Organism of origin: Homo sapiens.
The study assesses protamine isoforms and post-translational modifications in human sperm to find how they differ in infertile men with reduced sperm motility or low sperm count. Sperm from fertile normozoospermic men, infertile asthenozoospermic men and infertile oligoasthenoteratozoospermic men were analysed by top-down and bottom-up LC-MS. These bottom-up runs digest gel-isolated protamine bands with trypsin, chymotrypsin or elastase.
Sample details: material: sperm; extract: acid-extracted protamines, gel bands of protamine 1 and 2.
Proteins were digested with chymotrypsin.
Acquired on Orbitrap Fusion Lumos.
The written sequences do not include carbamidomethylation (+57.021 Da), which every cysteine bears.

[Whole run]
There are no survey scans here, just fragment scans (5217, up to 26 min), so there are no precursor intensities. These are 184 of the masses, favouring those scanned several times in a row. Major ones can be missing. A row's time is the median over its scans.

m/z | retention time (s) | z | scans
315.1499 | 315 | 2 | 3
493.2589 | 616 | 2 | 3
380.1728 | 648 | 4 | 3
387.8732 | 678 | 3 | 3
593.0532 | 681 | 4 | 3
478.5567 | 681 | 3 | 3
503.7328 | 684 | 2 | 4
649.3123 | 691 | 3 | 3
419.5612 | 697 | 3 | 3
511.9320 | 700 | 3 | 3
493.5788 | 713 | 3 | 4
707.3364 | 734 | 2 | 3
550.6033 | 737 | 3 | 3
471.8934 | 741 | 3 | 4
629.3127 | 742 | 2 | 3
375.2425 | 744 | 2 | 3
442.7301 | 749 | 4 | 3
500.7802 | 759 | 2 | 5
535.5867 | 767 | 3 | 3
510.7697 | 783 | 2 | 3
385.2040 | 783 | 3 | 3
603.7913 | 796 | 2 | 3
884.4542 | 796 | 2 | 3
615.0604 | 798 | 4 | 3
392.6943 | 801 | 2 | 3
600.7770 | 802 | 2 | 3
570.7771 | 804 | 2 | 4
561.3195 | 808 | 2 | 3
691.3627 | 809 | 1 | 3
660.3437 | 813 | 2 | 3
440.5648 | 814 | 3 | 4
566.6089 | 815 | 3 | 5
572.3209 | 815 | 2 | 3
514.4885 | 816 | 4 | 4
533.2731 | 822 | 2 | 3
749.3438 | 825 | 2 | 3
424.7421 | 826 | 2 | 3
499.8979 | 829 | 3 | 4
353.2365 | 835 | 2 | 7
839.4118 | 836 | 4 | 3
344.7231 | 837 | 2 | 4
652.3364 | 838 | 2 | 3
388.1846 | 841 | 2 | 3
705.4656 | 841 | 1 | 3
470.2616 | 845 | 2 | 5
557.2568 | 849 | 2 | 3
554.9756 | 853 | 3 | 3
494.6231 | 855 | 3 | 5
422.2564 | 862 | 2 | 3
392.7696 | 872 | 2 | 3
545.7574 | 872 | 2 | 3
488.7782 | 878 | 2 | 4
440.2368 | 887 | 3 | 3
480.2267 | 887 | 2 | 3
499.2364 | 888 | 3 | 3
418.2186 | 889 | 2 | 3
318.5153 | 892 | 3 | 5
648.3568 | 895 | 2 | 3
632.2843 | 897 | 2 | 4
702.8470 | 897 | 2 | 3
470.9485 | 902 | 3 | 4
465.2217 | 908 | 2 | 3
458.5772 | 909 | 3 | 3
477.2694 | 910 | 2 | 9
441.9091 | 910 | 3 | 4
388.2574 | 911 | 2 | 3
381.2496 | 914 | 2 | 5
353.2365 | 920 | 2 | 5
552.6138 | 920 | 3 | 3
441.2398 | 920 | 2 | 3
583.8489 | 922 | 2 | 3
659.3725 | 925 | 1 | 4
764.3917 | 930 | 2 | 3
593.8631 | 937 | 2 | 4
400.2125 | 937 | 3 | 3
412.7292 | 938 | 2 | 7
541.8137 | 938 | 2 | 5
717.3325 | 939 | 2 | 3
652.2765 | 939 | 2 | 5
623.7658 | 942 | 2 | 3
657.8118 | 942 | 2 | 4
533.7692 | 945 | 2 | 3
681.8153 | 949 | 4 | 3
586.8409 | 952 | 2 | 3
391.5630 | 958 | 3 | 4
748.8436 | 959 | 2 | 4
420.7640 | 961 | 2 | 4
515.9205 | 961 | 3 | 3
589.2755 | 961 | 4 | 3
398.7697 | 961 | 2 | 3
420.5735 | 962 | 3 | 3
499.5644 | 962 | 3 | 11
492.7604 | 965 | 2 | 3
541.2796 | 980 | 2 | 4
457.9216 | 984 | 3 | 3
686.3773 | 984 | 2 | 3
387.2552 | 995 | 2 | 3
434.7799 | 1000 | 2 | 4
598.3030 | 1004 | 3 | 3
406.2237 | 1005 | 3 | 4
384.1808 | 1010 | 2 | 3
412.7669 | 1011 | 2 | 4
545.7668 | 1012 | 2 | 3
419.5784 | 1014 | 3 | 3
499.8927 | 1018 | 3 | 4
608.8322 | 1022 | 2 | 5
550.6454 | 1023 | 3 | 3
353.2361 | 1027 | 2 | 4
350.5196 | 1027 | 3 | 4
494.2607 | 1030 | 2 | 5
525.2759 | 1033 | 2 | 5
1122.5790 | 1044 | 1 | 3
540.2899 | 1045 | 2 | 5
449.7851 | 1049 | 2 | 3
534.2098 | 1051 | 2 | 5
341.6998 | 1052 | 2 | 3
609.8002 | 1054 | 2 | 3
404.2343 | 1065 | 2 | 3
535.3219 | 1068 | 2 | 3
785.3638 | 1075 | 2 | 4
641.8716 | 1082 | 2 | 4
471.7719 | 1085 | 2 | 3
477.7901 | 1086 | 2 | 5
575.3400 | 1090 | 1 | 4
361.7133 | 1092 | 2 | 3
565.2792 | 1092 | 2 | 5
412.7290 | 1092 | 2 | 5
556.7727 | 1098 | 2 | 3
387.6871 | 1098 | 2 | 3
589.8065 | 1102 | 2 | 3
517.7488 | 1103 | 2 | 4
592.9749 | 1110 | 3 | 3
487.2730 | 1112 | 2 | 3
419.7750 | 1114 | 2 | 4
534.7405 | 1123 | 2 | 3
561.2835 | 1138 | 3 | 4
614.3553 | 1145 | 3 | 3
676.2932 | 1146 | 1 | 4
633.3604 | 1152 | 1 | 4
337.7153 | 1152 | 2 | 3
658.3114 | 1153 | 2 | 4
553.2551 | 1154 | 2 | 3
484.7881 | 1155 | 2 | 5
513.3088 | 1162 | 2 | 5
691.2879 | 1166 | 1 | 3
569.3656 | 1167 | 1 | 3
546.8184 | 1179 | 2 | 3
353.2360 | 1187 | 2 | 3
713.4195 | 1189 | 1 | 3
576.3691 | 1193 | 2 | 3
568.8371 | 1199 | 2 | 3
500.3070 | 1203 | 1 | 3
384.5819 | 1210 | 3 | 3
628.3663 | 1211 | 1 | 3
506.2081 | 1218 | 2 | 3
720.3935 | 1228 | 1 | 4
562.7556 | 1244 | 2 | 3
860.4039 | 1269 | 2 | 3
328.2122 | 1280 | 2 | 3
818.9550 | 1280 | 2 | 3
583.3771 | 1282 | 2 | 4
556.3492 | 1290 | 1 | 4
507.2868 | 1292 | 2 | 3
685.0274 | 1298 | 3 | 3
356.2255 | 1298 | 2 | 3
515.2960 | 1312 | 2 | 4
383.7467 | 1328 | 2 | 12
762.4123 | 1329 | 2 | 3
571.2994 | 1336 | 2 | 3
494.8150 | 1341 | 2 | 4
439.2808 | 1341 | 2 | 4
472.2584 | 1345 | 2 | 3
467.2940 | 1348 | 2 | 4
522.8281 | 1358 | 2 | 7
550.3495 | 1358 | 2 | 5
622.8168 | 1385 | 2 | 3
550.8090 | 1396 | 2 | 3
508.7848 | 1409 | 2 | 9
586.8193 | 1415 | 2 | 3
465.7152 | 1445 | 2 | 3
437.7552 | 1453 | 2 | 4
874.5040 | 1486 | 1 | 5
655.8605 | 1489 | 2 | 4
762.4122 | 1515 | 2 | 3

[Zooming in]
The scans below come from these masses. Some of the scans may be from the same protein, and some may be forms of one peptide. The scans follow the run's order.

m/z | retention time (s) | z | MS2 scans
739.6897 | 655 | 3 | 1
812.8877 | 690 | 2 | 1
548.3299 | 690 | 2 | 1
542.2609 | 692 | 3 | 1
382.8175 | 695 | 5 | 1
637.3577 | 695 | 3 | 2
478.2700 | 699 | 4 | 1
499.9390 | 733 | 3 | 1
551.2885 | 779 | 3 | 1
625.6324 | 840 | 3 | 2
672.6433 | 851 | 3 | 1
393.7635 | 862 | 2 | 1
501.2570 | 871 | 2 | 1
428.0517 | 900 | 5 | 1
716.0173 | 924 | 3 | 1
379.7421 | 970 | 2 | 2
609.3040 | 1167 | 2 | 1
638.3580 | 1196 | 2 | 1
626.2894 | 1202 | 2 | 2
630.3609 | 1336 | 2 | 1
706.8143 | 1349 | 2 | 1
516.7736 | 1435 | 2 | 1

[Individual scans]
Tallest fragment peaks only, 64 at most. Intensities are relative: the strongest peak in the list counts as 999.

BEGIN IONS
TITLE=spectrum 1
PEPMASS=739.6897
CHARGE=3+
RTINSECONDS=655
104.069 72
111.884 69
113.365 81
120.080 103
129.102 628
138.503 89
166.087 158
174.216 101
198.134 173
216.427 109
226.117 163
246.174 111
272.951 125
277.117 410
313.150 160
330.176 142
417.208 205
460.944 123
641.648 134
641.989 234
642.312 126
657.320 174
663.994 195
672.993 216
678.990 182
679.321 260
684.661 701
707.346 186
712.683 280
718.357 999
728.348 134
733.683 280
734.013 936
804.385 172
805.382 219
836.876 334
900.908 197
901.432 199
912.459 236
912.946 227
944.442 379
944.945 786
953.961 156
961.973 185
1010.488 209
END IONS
Best candidate: SNKSKSGDKQM(+15.99)SQRESKEF
Reliability: probable
Assigned peaks:
* 120.080 = imm. F
* 166.087 = y1
* 277.117 = y2-H2O
* 313.150 = b3-NH3
* 330.176 = b3
* 417.208 = b4
* 707.346 = y11^2+
* 718.357 = parent-CH4SO^3+
* 733.683 = parent-H2O^3+
* 734.013 = parent-NH3^3+
* 804.385 = b8
* 836.876 = y14^2+
* 944.442 = y16^2+
* 944.945 = y16^2+ M+1
* 961.973 = b17^2+
* 1010.488 = y8

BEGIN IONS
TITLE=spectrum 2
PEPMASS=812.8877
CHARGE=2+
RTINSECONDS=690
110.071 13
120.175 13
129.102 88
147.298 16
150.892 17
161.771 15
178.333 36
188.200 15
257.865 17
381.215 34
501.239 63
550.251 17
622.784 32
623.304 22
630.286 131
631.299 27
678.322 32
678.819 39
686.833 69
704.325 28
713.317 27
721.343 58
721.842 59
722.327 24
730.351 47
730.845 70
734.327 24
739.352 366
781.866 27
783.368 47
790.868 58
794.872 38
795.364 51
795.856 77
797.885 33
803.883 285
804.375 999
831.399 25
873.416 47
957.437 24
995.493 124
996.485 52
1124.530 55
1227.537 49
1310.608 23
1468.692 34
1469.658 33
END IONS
Best candidate: RGTGEESREGGQKSF
Reliability: secure
Assigned peaks:
* 381.215 = y3
* 501.239 = b5
* 550.251 = b11-NH3^2+
* 622.784 = b12^2+
* 623.304 = y6
* 630.286 = b6
* 678.322 = b13-NH3^2+
* 678.819 = b13-NH3^2+ M+1
* 686.833 = b13^2+
* 721.343 = b14-H2O^2+
* 721.842 = b14-NH3^2+
* 730.351 = b14^2+
* 803.883 = parent-H2O^2+
* 804.375 = parent-NH3^2+
* 873.416 = b8
* 995.493 = y9
* 1124.530 = y10
* 1227.537 = b12-NH3
* 1310.608 = y12
* 1468.692 = y14

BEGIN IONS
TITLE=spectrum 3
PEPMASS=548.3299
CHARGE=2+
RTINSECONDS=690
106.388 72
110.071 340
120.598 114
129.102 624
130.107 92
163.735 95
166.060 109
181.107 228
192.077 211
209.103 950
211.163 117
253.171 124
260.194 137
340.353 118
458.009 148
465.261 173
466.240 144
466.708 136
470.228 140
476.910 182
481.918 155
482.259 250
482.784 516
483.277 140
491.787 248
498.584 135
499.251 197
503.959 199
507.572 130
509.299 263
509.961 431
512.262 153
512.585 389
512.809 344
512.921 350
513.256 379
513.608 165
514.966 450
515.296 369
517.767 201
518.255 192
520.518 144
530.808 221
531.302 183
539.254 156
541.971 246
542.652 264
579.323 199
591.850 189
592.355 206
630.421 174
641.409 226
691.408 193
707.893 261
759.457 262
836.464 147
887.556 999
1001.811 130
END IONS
Best candidate: AHKEIKEKL
Reliability: secure
Assigned peaks:
* 110.071 = imm. H
* 181.107 = a2
* 209.103 = b2
* 260.194 = y2
* 466.240 = b4
* 482.784 = b8^2+
* 512.809 = y8^2+
* 579.323 = b5
* 630.421 = y5
* 759.457 = y6
* 836.464 = b7
* 887.556 = y7

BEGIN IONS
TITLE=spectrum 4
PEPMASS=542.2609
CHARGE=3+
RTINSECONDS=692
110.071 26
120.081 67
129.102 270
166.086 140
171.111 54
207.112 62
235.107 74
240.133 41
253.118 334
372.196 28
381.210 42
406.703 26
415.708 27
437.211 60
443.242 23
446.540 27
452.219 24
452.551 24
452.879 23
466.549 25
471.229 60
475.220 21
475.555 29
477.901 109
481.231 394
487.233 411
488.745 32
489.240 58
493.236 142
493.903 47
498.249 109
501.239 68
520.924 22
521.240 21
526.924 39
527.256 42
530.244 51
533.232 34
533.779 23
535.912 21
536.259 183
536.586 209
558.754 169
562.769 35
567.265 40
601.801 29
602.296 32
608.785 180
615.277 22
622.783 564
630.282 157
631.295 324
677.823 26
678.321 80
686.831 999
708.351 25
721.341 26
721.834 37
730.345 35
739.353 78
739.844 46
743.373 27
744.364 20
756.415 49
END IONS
The same neutral mass as scan 2, in a different charge state and at about the same time. Shared peaks include that scan's b5, b6, b12^2+, b13^2+, b14^2+ and y3.
Best candidate: RGTGEESREGGQKSF
Reliability: secure
Assigned peaks:
* 120.081 = imm. F
* 166.086 = y1
* 235.107 = y2-H2O
* 253.118 = y2
* 372.196 = b4
* 381.210 = y3
* 437.211 = b8^2+
* 489.240 = y9-H2O^2+
* 498.249 = y9^2+
* 501.239 = b5
* 521.240 = b10-H2O^2+
* 530.244 = b10^2+
* 536.259 = parent-H2O^3+
* 536.586 = parent-NH3^3+
* 558.754 = b11^2+
* 562.769 = y10^2+
* 622.783 = b12^2+
* 630.282 = b6
* 677.823 = b13-H2O^2+
* 678.321 = b13-NH3^2+
* 686.831 = b13^2+
* 721.341 = b14-H2O^2+
* 721.834 = b14-NH3^2+
* 730.345 = b14^2+

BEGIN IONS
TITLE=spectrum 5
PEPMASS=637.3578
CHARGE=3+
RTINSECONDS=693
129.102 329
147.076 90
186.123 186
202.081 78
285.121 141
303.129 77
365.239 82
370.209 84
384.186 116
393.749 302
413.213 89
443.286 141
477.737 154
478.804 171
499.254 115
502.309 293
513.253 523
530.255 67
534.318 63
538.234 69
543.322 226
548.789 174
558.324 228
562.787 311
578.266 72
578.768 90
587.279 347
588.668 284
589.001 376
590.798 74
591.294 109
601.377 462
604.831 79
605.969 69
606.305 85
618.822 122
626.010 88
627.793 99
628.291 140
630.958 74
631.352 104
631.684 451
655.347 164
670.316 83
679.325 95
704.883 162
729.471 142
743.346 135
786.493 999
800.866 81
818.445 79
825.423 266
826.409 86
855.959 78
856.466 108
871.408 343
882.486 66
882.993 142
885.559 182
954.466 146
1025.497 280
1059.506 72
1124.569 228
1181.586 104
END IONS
Best candidate: AKERQPDEAVGKVARKQ
Reliability: secure
Assigned peaks:
* 147.076 = y1
* 186.123 = internal GK
* 365.239 = y6^2+
* 393.749 = y7^2+
* 413.213 = b7^2+
* 443.286 = y8^2+
* 477.737 = b8^2+
* 478.804 = y9^2+
* 502.309 = y4
* 513.253 = b9^2+
* 534.318 = y10-H2O^2+
* 543.322 = y10^2+
* 562.787 = b10^2+
* 591.294 = b11^2+
* 601.377 = y5
* 631.352 = parent-H2O^3+
* 631.684 = parent-NH3^3+
* 655.347 = b12^2+
* 704.883 = b13^2+
* 729.471 = y6
* 786.493 = y7
* 818.445 = b15^2+
* 825.423 = b7
* 855.959 = y15^2+
* 856.466 = y15^2+ M+1
* 882.486 = b16^2+
* 885.559 = y8
* 954.466 = b8
* 1025.497 = b9
* 1124.569 = b10
* 1181.586 = b11

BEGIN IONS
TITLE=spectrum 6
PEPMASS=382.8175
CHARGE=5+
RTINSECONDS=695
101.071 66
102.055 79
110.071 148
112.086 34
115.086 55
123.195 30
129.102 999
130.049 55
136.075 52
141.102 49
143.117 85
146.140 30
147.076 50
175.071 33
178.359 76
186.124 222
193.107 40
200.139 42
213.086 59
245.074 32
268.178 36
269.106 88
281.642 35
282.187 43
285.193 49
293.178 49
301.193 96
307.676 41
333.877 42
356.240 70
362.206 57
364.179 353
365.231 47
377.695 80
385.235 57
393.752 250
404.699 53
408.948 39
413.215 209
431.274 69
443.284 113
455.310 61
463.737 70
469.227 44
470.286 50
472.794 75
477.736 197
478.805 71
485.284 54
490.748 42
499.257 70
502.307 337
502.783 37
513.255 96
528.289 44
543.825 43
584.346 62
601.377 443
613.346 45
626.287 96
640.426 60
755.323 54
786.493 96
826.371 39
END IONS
The same neutral mass as scan 5, in a different charge state and at about the same time. The peaks in common include that scan's b9^2+, y1, y4, y5, y7, y7^2+, y8^2+ and y9^2+.
Best candidate: AKERQPDEAVGKVARKQ
Reliability: secure
Assigned peaks:
* 101.071 = imm. Q
* 102.055 = imm. E
* 112.086 = imm. R-NH3
* 130.049 = y1-NH3
* 147.076 = y1
* 200.139 = b2
* 285.193 = internal VGK
* 301.193 = y5^2+
* 356.240 = internal ARK
* 385.235 = y7-NH3^2+
* 393.752 = y7^2+
* 404.699 = b7-NH3^2+
* 413.215 = b7^2+
* 431.274 = y3
* 443.284 = y8^2+
* 455.310 = internal KVAR
* 469.227 = b8-NH3^2+
* 470.286 = y9-NH3^2+
* 477.736 = b8^2+
* 478.805 = y9^2+
* 485.284 = b4
* 502.307 = y4
* 513.255 = b9^2+
* 584.346 = y5-NH3
* 601.377 = y5
* 613.346 = b5
* 786.493 = y7

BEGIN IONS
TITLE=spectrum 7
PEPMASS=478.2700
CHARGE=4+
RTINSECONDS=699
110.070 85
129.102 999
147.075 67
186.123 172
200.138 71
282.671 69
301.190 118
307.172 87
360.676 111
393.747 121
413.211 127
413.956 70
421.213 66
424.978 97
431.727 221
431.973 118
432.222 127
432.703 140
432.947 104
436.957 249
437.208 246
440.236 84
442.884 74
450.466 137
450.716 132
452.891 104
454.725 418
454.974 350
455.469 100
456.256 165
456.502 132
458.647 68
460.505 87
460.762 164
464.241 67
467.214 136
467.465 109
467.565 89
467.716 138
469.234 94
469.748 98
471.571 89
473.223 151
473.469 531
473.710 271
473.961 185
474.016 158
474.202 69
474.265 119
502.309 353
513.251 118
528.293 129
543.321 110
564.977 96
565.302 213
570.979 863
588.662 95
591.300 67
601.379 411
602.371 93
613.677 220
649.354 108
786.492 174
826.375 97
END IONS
Same neutral mass as scan 6, in a different charge state and at about the same time. Recurring here: that scan's b7^2+, b9^2+, y1, y4, y5, y5^2+, y7 and y7^2+.
Best candidate: AKERQPDEAVGKVARKQ
Reliability: secure
Assigned peaks:
* 147.075 = y1
* 200.138 = b2
* 301.190 = y5^2+
* 307.172 = b5^2+
* 393.747 = y7^2+
* 413.211 = b7^2+
* 460.505 = y16^4+
* 474.016 = parent-NH3^4+
* 474.265 = parent-NH3^4+ M+1
* 502.309 = y4
* 513.251 = b9^2+
* 543.321 = y10^2+
* 570.979 = y15^3+
* 588.662 = b16^3+
* 591.300 = b11^2+
* 601.379 = y5
* 613.677 = y16^3+
* 649.354 = y12^2+
* 786.492 = y7

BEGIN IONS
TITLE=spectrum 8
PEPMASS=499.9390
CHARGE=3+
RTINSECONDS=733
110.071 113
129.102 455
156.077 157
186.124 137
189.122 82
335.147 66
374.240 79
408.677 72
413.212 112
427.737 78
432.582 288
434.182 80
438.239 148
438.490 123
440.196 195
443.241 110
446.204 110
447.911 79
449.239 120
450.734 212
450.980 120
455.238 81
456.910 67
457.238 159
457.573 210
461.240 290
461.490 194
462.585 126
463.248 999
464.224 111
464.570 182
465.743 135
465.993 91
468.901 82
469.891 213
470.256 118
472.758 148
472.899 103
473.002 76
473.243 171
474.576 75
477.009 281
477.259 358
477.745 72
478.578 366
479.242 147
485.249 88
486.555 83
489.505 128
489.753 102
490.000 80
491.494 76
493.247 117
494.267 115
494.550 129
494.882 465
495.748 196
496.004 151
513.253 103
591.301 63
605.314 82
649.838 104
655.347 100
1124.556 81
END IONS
Compared with scan 7, the neutral mass is about 412.26 Da lighter. Recurring here: scan 7's b7^2+, b9^2+ and b11^2+. Moved by the same mass: that scan's y5 to 189.122 (y2 here), y7 to 374.240 (y4 here).
Best candidate: AKERQPDEAVGKVA
Reliability: probable
Assigned peaks:
* 189.122 = y2
* 374.240 = y4
* 413.212 = b7^2+
* 443.241 = y9^2+
* 477.745 = b8^2+
* 494.267 = parent-NH3^3+
* 513.253 = b9^2+
* 591.301 = b11^2+
* 649.838 = y12^2+
* 655.347 = b12^2+
* 1124.556 = b10

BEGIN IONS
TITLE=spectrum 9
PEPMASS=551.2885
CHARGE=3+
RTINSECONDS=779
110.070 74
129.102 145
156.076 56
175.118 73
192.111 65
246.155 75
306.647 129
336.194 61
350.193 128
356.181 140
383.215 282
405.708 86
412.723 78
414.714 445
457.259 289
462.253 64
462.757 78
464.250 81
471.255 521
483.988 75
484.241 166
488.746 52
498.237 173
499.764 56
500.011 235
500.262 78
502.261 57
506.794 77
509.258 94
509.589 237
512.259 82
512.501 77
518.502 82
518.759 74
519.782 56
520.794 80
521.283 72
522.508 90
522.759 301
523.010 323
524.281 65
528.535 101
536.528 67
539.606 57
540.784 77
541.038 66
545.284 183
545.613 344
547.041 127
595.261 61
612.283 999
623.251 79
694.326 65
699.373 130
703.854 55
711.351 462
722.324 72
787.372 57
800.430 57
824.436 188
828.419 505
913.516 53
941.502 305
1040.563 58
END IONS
Best candidate: KRTSPEELVNDHAR
Reliability: secure
Assigned peaks:
* 110.070 = imm. H
* 175.118 = y1
* 192.111 = y3^2+
* 246.155 = y2
* 306.647 = y5^2+
* 350.193 = b6^2+
* 356.181 = y6^2+
* 383.215 = y3
* 405.708 = b7-H2O^2+
* 412.723 = y7^2+
* 414.714 = b7^2+
* 462.253 = b8-H2O^2+
* 471.255 = b8^2+
* 498.237 = y4
* 520.794 = b9^2+
* 545.284 = parent-H2O^3+
* 545.613 = parent-NH3^3+
* 595.261 = y5-NH3
* 612.283 = y5
* 694.326 = y6-NH3
* 699.373 = b6
* 703.854 = b12^2+
* 711.351 = y6
* 800.430 = a7
* 824.436 = y7
* 828.419 = b7
* 941.502 = b8
* 1040.563 = b9

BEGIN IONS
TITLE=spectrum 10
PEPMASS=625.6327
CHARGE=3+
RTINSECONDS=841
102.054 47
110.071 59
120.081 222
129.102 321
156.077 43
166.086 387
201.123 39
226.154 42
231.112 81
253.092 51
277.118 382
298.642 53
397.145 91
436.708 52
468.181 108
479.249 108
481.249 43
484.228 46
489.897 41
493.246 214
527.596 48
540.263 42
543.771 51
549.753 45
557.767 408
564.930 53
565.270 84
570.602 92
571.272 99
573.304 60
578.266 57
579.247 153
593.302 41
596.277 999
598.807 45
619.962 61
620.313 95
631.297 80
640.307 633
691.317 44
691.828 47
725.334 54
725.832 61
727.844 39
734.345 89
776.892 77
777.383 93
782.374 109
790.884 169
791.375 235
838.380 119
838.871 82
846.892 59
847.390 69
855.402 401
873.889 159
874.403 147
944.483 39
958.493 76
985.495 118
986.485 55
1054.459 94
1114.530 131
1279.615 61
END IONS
Best candidate: KAGSHDPKCRN(+0.98)QSLEF
Reliability: favoured
Other possibilities: KAGSHDPKCRNQ(+0.98)SLEF [outside chance]
Assigned peaks (first sequence):
* 102.054 = imm. E
* 110.071 = imm. H
* 120.081 = b3-H2O^2+
* 166.086 = y1
* 201.123 = internal SL
* 226.154 = internal PK
* 253.092 = internal HD
* 277.118 = y2-H2O
* 298.642 = b6^2+
* 397.145 = internal GSHD
* 481.249 = b5
* 578.266 = b6-H2O
* 579.247 = b6-NH3
* 596.277 = b6
* 619.962 = parent-NH3^3+
* 631.297 = y10-H2O^2+
* 640.307 = y10^2+
* 725.334 = b13-H2O^2+
* 725.832 = b13-NH3^2+
* 734.345 = b13^2+
* 782.374 = b14-NH3^2+
* 790.884 = b14^2+
* 838.380 = y14^2+
* 846.892 = b15-NH3^2+
* 847.390 = b15-NH3^2+ M+1
* 855.402 = b15^2+
* 873.889 = y15^2+
* 1054.459 = y8
* 1279.615 = y10

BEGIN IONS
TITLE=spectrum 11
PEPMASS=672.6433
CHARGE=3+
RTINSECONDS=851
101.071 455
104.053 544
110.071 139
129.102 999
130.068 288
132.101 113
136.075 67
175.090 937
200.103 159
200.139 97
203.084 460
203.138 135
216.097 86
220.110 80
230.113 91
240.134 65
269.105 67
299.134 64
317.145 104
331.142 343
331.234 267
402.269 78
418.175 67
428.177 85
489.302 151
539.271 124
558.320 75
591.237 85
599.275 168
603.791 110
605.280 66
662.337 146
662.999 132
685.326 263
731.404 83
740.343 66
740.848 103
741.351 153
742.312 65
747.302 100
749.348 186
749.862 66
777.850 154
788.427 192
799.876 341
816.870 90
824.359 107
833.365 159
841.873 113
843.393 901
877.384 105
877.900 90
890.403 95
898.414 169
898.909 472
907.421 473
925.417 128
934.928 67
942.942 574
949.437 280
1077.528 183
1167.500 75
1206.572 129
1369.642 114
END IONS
Best candidate: MAQSTQYEKCGGGQ(+0.98)SAKAL
Reliability: favoured
Assigned peaks:
* 101.071 = imm. Q
* 104.053 = imm. M
* 132.101 = y1
* 136.075 = imm. Y
* 175.090 = a2
* 200.103 = internal AQ
* 200.139 = internal AK
* 203.084 = b2
* 203.138 = y2
* 216.097 = internal QS
* 230.113 = internal TQ
* 299.134 = internal QST-H2O
* 317.145 = internal QST
* 331.142 = b3
* 331.234 = y3
* 402.269 = y4
* 418.175 = b4
* 489.302 = y5
* 539.271 = y11^2+
* 603.791 = y12^2+
* 605.280 = y17^3+
* 685.326 = y13^2+
* 740.343 = y14-H2O^2+
* 740.848 = y14-NH3^2+
* 741.351 = y14-NH3^2+ M+1
* 749.348 = y14^2+
* 799.876 = y15^2+
* 843.393 = y16^2+
* 898.414 = y17-H2O^2+
* 898.909 = y17-NH3^2+
* 907.421 = y17^2+
* 942.942 = y18^2+
* 949.437 = y10
* 1077.528 = y11
* 1206.572 = y12
* 1369.642 = y13

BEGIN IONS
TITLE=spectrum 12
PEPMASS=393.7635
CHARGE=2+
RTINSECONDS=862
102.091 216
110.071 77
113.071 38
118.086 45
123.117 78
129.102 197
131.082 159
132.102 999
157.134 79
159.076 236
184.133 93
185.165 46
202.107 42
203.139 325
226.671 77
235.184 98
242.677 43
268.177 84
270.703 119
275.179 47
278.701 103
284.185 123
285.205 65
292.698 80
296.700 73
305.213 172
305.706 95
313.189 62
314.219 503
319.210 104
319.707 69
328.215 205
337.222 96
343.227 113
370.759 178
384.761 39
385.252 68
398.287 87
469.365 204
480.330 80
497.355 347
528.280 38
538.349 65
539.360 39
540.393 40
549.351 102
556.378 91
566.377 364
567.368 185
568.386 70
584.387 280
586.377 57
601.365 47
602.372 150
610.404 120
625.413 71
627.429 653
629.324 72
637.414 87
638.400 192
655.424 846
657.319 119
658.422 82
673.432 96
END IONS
Best candidate: KRLVSAL
Reliability: secure
Assigned peaks:
* 131.082 = internal SA-CO
* 132.102 = y1
* 159.076 = internal SA
* 203.139 = y2
* 268.177 = b2-NH3
* 284.185 = b5-NH3^2+
* 285.205 = b2
* 292.698 = b5^2+
* 319.210 = b6-H2O^2+
* 328.215 = b6^2+
* 384.761 = parent-H2O^2+
* 385.252 = parent-NH3^2+
* 398.287 = b3
* 480.330 = b4-NH3
* 497.355 = b4
* 566.377 = b5-H2O
* 584.387 = b5
* 627.429 = a6
* 637.414 = b6-H2O
* 638.400 = b6-NH3
* 655.424 = b6
* 658.422 = y6

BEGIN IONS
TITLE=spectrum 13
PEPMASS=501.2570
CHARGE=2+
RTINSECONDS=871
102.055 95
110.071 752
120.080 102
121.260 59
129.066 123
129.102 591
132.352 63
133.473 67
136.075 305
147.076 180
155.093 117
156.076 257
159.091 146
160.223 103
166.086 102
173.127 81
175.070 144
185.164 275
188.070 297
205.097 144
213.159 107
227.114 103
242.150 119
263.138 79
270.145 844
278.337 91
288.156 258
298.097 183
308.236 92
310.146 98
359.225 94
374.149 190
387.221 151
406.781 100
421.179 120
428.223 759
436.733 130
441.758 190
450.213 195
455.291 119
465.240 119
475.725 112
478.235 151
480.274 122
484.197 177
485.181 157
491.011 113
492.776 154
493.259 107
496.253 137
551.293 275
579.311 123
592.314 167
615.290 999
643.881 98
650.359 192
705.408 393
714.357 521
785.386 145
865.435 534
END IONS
Best candidate: SSLVIQM(+15.99)AH
Reliability: secure
Assigned peaks:
* 110.071 = imm. H
* 147.076 = a2
* 156.076 = y1
* 175.070 = b2
* 227.114 = y2
* 270.145 = b3-H2O
* 288.156 = b3
* 359.225 = a4
* 374.149 = y3
* 387.221 = b4
* 484.197 = y4-H2O
* 485.181 = y4-NH3
* 551.293 = y5-CH4SO
* 615.290 = y5
* 650.359 = y6-CH4SO
* 714.357 = y6

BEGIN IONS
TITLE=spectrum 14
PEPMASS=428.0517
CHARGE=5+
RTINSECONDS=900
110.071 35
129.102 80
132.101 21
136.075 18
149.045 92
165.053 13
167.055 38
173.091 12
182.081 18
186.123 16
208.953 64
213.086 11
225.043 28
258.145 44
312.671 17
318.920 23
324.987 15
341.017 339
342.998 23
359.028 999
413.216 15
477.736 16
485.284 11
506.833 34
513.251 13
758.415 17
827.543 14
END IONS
Relative to scan 5, the neutral mass is about 226.17 Da heavier. The peaks in common include scan 5's b7^2+, b8^2+ and b9^2+. Moved by the same mass, divided by the ion's charge: scan 5's y5 to 827.543 (y7 here), y7^2+ to 506.833 (y9^2+ here).
Best candidate: AKERQPDEAVGKVARKQLL
Reliability: probable
Assigned peaks:
* 132.101 = y1
* 413.216 = b7^2+
* 477.736 = b8^2+
* 485.284 = b4
* 506.833 = y9^2+
* 513.251 = b9^2+
* 827.543 = y7

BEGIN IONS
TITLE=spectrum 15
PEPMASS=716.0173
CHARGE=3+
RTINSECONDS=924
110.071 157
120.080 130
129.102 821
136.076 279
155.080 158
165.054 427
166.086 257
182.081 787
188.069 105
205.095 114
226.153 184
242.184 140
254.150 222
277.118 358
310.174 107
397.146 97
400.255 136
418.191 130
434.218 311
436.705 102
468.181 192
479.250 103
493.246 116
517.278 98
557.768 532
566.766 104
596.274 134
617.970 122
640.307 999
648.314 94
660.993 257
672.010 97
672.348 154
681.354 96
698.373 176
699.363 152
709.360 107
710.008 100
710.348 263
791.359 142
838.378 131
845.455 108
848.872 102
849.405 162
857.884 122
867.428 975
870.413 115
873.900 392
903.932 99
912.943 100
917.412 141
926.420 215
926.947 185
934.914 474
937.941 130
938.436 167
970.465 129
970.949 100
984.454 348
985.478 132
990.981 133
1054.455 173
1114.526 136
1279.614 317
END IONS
Best candidate: ASLKAGSHDPKCRN(+0.98)QSLEF
Reliability: uncertain
Other possibilities: ASLKAGSHDPKCRNQ(+0.98)SLEF [outside chance]
Assigned peaks (first sequence):
* 110.071 = imm. H
* 120.080 = imm. F
* 166.086 = y1
* 254.150 = b3-H2O
* 277.118 = y2-H2O
* 397.146 = internal GSHD
* 400.255 = b4
* 434.218 = b9^2+
* 640.307 = y10^2+
* 710.008 = parent-H2O^3+
* 710.348 = parent-NH3^3+
* 838.378 = y14^2+
* 867.428 = b9
* 873.900 = y15^2+
* 937.941 = y16^2+
* 938.436 = y16^2+ M+1
* 985.478 = y17-H2O^2+
* 990.981 = b18^2+
* 1054.455 = y8
* 1279.614 = y10

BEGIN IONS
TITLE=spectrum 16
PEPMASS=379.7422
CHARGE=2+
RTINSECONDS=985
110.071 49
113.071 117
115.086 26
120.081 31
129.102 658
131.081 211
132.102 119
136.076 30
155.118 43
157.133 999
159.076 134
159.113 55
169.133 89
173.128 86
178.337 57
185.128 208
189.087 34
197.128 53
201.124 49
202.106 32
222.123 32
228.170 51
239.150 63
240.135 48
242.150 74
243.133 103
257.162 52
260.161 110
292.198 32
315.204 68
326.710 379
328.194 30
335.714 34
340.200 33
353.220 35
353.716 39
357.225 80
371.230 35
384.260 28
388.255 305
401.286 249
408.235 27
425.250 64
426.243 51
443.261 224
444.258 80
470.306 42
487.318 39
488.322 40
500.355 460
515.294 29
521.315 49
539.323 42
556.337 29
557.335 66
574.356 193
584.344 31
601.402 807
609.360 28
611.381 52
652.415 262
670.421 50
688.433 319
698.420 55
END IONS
Best candidate: ALSVKQL
Reliability: secure
Assigned peaks:
* 132.102 = y1
* 157.133 = a2
* 185.128 = b2
* 242.150 = y2-H2O
* 243.133 = y2-NH3
* 260.161 = y2
* 315.204 = internal SVK
* 335.714 = y6-NH3^2+
* 353.220 = b4-H2O
* 371.230 = b4
* 388.255 = y3
* 443.261 = internal SVKQ
* 487.318 = y4
* 557.335 = y5-NH3
* 574.356 = y5

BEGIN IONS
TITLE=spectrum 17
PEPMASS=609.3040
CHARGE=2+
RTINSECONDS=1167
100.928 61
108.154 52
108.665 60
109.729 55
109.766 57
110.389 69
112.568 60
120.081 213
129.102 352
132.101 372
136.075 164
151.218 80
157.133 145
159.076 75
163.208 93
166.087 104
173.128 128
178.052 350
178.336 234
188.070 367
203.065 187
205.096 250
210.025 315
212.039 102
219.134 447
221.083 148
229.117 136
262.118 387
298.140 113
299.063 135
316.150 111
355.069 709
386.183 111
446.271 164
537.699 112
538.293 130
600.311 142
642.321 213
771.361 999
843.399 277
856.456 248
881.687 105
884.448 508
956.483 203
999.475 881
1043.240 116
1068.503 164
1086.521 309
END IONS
Best candidate: AIRGDEELDSL
Reliability: secure
Assigned peaks:
* 132.101 = y1
* 157.133 = a2
* 203.065 = internal DS
* 219.134 = y2
* 229.117 = internal LD
* 316.150 = y3-H2O
* 386.183 = b7^2+
* 642.321 = b6
* 771.361 = b7
* 856.456 = a8
* 884.448 = b8
* 999.475 = b9
* 1068.503 = b10-H2O
* 1086.521 = b10

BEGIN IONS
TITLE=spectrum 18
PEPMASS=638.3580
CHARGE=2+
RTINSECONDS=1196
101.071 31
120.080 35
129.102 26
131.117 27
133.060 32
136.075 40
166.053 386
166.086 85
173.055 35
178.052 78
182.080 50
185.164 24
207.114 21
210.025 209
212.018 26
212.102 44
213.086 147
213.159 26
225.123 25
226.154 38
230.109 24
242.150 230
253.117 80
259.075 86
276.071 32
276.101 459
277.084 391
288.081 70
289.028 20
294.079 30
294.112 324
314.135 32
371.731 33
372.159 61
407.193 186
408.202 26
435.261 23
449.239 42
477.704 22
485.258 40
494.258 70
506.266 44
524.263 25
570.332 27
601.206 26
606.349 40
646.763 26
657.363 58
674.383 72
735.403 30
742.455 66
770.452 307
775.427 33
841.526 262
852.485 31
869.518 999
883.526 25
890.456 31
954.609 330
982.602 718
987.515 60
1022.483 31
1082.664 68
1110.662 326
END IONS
Best candidate: VNRLSSLVIQM(+15.99)
Reliability: secure
Assigned peaks:
* 101.071 = imm. Q
* 166.053 = y1
* 185.164 = internal LV-CO
* 213.159 = internal LV
* 242.150 = internal IQ
* 276.101 = y2-H2O
* 277.084 = y2-NH3
* 294.112 = y2
* 407.193 = y3
* 435.261 = b8^2+
* 506.266 = y4
* 570.332 = b5
* 657.363 = b6
* 742.455 = a7
* 770.452 = b7
* 841.526 = a8
* 852.485 = b8-NH3
* 869.518 = b8
* 954.609 = a9
* 982.602 = b9
* 1082.664 = a10
* 1110.662 = b10

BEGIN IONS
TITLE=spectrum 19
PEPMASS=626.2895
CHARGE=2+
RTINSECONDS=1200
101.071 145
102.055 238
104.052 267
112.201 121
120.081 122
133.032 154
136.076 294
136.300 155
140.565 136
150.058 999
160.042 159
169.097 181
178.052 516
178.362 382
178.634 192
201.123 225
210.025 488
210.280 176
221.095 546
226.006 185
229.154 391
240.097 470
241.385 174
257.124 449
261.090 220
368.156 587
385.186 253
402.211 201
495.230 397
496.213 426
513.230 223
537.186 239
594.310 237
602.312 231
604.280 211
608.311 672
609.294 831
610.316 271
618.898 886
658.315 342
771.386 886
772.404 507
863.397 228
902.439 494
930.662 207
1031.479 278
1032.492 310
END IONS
Best candidate: KQNATDIMEAM
Reliability: secure
Assigned peaks:
* 101.071 = imm. Q
* 102.055 = imm. E
* 104.052 = imm. M
* 150.058 = y1
* 221.095 = y2
* 658.315 = b6
* 902.439 = b8
* 1031.479 = b9

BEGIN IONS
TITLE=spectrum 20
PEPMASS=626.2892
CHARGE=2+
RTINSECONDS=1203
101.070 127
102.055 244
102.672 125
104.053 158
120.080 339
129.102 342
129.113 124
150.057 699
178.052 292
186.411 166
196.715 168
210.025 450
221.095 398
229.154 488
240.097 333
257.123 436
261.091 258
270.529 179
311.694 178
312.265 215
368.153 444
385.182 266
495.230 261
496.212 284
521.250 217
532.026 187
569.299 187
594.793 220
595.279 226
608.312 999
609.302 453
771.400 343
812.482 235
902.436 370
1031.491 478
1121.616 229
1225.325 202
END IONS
The same precursor as scan 19 and at about the same time. Recurring here: scan 19's b8, b9, y1 and y2.
Best candidate: KQNATDIMEAM
Reliability: probable
Assigned peaks:
* 101.070 = imm. Q
* 102.055 = imm. E
* 104.053 = imm. M
* 150.057 = y1
* 221.095 = y2
* 771.400 = b7
* 902.436 = b8
* 1031.491 = b9

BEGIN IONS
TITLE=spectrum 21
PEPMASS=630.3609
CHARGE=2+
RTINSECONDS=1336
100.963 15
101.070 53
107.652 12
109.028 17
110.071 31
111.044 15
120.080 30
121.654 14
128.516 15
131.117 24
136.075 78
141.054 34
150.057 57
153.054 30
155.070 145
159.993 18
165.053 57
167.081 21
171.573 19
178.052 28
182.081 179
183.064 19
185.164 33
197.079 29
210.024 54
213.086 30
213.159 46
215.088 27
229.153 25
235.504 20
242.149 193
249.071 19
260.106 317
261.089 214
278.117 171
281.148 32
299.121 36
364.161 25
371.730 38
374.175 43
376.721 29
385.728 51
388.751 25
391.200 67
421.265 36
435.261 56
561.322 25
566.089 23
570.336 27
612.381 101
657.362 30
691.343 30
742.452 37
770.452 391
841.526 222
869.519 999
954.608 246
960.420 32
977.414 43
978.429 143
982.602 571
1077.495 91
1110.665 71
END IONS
Compared with scan 18, the neutral mass is about 15.99 Da lighter. Recurring here: that scan's b5, b6, b7, b8, b8^2+, b9 and b10. Moved by the same mass: that scan's y1 to 150.057, y2 to 278.117, y3 to 391.200.
Best candidate: VNRLSSLVIQM
Reliability: secure
Assigned peaks:
* 101.070 = imm. Q
* 150.057 = y1
* 185.164 = internal LV-CO
* 213.159 = internal LV
* 242.149 = internal IQ
* 260.106 = y2-H2O
* 261.089 = y2-NH3
* 278.117 = y2
* 374.175 = y3-NH3
* 376.721 = b7-H2O^2+
* 385.728 = b7^2+
* 391.200 = y3
* 435.261 = b8^2+
* 570.336 = b5
* 657.362 = b6
* 742.452 = a7
* 770.452 = b7
* 841.526 = a8
* 869.519 = b8
* 954.608 = a9
* 982.602 = b9
* 1110.665 = b10

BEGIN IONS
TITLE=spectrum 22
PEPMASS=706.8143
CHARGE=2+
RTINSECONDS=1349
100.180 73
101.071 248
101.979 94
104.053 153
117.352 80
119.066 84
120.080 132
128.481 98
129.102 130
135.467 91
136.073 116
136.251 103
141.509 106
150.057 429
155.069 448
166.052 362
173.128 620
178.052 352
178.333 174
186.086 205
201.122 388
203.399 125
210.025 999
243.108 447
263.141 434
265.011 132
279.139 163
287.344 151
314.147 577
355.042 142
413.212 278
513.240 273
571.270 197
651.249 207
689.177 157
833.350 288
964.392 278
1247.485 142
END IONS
Best candidate: ANQVASDM(+15.99)MVSLM
Reliability: probable
Other possibilities: ANQVASDMM(+15.99)VSLM [outside chance]
Assigned peaks (first sequence):
* 101.071 = imm. Q
* 104.053 = imm. M
* 150.057 = y1
* 186.086 = b2
* 263.141 = y2
* 314.147 = b3
* 413.212 = b4
* 833.350 = b8
* 964.392 = b9

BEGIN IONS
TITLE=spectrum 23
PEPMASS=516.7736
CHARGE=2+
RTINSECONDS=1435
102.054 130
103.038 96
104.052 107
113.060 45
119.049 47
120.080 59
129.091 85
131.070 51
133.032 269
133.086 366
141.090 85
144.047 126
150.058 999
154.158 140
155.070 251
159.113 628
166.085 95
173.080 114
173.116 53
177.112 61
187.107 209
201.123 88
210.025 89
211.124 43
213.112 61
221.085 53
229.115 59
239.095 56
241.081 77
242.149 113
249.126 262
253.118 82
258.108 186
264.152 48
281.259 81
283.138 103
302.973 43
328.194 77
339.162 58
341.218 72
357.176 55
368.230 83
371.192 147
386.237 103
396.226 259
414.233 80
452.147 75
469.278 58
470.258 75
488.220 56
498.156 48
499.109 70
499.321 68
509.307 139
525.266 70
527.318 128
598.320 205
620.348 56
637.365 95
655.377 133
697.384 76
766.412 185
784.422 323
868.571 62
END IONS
Best candidate: SVGGLLQEVM
Reliability: secure
Assigned peaks:
* 102.054 = imm. E
* 104.052 = imm. M
* 150.058 = y1
* 159.113 = a2
* 187.107 = b2
* 242.149 = internal LQ
* 249.126 = y2
* 258.108 = internal QE
* 283.138 = b4-H2O
* 341.218 = internal GGLL
* 357.176 = internal QEV
* 371.192 = internal LQE
* 386.237 = a5
* 396.226 = b5-H2O
* 414.233 = b5
* 470.258 = internal LQEV
* 488.220 = y4-H2O
* 499.321 = a6
* 509.307 = b6-H2O
* 527.318 = b6
* 637.365 = b7-H2O
* 655.377 = b7
* 766.412 = b8-H2O
* 784.422 = b8

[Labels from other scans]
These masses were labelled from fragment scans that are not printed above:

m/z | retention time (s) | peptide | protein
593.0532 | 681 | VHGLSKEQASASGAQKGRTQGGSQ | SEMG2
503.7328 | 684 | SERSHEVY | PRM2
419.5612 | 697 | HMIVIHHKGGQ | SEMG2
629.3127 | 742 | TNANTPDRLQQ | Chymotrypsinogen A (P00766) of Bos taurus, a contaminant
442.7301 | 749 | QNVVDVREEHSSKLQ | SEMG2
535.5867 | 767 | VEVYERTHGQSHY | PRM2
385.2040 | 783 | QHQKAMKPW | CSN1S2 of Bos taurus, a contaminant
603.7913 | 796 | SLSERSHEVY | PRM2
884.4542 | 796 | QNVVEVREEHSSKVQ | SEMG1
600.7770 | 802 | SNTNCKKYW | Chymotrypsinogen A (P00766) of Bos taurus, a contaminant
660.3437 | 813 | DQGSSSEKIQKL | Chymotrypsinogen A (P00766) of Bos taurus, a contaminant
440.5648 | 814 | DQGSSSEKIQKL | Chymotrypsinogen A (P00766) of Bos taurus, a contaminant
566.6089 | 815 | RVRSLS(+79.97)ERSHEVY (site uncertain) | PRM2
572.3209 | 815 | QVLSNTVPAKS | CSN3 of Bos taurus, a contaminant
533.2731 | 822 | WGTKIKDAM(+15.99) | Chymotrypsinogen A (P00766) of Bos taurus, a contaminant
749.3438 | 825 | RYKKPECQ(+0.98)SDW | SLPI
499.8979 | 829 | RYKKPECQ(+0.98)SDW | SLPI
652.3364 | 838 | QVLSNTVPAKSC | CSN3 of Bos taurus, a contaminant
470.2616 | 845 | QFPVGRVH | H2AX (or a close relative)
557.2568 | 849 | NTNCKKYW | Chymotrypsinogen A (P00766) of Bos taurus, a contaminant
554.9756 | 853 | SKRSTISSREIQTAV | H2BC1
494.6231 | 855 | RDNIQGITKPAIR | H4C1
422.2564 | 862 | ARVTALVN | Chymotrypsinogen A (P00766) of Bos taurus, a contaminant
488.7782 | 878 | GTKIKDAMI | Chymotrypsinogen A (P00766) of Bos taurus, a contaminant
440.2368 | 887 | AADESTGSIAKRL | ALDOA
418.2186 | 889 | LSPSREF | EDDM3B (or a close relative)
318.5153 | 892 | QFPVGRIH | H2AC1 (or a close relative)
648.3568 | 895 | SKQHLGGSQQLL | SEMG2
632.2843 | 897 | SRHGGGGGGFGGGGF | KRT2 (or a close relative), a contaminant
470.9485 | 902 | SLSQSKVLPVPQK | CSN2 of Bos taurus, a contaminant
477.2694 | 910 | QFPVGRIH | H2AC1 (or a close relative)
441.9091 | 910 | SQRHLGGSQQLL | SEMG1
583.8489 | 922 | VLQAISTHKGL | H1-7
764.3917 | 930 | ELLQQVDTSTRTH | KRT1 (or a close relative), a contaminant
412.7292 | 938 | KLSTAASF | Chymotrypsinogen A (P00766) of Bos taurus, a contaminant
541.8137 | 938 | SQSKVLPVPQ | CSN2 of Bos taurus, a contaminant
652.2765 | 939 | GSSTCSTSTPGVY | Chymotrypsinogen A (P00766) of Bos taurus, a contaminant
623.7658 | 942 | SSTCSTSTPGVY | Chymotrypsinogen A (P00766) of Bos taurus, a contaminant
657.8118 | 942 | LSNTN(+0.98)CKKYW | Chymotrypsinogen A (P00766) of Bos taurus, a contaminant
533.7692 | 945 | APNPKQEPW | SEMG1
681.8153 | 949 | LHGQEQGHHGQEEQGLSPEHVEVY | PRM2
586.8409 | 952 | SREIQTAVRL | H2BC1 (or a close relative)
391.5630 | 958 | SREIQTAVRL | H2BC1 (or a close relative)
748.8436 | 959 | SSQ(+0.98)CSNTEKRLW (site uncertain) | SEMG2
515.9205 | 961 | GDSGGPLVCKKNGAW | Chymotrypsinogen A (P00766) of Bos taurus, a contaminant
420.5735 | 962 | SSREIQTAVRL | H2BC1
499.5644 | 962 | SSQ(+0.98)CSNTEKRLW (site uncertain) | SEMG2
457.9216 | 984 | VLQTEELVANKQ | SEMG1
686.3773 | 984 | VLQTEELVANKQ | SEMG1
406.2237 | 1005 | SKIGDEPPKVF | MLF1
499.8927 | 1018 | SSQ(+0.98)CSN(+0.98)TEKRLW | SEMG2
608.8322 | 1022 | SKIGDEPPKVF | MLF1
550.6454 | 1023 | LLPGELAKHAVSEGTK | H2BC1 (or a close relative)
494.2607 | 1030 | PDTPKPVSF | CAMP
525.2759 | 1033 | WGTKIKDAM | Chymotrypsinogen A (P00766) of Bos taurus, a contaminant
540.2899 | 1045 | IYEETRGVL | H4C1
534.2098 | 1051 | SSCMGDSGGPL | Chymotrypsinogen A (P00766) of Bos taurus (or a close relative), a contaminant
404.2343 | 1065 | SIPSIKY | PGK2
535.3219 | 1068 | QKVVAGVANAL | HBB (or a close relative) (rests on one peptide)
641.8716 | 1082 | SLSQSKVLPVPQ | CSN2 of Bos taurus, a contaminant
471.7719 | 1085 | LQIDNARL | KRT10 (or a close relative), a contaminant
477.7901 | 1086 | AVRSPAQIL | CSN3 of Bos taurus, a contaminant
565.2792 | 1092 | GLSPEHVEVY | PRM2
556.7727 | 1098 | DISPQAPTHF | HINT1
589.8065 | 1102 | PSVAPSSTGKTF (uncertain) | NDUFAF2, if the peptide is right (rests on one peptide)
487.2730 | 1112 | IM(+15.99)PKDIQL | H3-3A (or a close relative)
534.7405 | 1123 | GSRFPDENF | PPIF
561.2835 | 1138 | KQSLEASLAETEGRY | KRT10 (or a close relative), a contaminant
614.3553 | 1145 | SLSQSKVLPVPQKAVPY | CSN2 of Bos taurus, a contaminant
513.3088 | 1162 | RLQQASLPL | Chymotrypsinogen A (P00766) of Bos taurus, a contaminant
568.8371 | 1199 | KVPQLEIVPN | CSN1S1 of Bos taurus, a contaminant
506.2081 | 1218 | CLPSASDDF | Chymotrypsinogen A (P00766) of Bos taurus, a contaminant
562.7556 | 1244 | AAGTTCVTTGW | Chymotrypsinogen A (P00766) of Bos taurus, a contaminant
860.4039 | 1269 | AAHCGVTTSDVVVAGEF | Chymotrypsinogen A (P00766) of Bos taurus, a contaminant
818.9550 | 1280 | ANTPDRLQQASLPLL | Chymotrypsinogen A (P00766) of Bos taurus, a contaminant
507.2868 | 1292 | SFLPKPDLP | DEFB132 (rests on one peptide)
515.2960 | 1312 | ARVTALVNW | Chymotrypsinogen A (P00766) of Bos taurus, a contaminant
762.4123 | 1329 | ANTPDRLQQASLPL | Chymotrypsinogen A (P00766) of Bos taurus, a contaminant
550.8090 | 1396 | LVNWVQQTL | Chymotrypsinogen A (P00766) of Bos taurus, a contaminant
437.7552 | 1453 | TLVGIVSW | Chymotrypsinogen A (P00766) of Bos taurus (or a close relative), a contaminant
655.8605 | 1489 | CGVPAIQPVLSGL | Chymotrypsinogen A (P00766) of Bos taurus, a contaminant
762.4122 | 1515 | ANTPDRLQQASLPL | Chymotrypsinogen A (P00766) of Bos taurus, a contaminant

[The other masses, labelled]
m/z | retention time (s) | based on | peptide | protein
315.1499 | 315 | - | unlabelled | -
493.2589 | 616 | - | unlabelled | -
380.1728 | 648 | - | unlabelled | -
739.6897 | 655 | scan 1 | SNKSKSGDKQM(+15.99)SQRESKEF | AKAP4
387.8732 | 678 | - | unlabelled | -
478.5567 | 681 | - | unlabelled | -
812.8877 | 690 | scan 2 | RGTGEESREGGQKSF | AKAP4
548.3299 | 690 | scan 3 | AHKEIKEKL | AKAP4
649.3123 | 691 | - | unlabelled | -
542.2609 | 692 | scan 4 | RGTGEESREGGQKSF | AKAP4
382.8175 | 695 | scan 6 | AKERQPDEAVGKVARKQ | AKAP4
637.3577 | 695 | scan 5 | AKERQPDEAVGKVARKQ | AKAP4
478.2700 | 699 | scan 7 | AKERQPDEAVGKVARKQ | AKAP4
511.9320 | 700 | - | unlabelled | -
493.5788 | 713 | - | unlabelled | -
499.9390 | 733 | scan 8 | AKERQPDEAVGKVA | AKAP4
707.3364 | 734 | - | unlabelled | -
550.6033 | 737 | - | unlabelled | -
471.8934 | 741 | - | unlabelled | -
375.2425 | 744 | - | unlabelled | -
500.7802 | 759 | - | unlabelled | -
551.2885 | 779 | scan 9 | KRTSPEELVNDHAR | SPANXC (or a close relative)
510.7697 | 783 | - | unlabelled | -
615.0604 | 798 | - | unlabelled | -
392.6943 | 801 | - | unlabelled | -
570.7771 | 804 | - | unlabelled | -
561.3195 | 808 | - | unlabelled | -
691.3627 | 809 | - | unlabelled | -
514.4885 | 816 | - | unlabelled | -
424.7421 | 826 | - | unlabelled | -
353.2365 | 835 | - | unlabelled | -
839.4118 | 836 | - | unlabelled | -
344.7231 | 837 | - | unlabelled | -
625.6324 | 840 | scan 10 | KAGSHDPKCRN(+0.98)QSLEF (site uncertain) | AKAP4
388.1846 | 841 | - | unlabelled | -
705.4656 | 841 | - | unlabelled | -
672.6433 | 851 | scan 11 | MAQSTQYEKCGGGQ(+0.98)SAKAL (uncertain) | AKAP4, if the peptide is right
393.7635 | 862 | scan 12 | KRLVSAL | AKAP4
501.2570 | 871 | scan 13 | SSLVIQM(+15.99)AH | AKAP4
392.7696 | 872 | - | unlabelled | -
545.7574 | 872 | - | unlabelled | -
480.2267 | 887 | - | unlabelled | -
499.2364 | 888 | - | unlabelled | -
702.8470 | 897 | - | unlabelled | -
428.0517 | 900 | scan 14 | AKERQPDEAVGKVARKQLL | AKAP4
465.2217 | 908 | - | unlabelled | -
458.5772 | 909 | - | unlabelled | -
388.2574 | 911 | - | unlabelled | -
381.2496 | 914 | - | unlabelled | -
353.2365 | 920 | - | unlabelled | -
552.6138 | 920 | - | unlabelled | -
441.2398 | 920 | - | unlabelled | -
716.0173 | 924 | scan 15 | ASLKAGSHDPKCRN(+0.98)QSLEF (site uncertain) | AKAP4
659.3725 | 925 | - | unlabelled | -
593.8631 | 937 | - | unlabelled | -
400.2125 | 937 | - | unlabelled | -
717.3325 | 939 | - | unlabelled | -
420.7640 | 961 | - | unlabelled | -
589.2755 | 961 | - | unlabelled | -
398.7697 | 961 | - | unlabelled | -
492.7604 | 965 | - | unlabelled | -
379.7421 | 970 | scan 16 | ALSVKQL | AKAP4
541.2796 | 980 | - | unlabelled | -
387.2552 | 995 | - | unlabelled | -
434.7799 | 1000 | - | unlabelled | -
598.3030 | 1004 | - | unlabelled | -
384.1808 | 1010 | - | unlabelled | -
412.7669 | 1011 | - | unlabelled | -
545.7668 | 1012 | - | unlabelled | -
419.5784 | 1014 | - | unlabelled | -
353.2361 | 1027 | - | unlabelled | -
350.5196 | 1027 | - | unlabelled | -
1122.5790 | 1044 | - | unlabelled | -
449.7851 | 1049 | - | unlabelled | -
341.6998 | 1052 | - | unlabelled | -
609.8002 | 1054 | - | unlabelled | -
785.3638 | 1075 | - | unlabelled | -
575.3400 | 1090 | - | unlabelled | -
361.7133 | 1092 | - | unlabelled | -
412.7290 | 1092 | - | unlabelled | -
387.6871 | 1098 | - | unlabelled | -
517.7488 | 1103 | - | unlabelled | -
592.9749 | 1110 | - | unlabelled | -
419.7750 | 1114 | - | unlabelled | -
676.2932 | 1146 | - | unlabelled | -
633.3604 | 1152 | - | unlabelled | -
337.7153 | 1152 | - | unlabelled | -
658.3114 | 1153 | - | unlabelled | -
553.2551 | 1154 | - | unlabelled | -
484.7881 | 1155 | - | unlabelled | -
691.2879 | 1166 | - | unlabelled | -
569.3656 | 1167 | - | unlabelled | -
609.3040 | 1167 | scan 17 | AIRGDEELDSL | H2AZ1 (or a close relative)
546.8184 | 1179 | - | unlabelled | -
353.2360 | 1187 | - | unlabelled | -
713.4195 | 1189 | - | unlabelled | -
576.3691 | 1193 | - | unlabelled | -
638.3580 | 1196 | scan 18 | VNRLSSLVIQM(+15.99) | AKAP4
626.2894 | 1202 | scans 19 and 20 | KQNATDIMEAM | AKAP4
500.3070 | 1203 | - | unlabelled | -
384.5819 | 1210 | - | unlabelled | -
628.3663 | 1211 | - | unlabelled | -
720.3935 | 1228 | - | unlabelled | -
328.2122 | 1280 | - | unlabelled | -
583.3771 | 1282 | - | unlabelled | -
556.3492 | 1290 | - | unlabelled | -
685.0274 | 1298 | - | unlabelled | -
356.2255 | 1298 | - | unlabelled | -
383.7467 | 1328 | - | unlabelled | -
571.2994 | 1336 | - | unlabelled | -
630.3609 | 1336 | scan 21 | VNRLSSLVIQM | AKAP4
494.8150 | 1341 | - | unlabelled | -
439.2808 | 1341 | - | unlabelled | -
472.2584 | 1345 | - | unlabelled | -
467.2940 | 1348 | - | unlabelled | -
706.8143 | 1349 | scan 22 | ANQVASDM(+15.99)MVSLM (site uncertain) | AKAP4
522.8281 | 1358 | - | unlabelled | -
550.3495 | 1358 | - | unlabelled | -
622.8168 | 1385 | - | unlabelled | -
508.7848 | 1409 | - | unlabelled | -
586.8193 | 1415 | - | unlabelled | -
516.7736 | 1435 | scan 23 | SVGGLLQEVM | AKAP4
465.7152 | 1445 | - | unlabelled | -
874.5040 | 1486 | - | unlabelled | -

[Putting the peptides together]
- Scans 1, 2, 3, 4, 5, 6, 7, 8, 10, 12, 13, 14, 15, 16, 18, 19, 20, 21, 22 and 23: 15 peptides of A-kinase anchor protein 4 (AKAP4, Q5JQC9). These scans cover residues 221-240, 287-301, 307-325, 337-349, 416-426, 428-434, 449-467, 595-601, 817-826 and 829-847 of its 854 residues. Scan 11 may belong here too.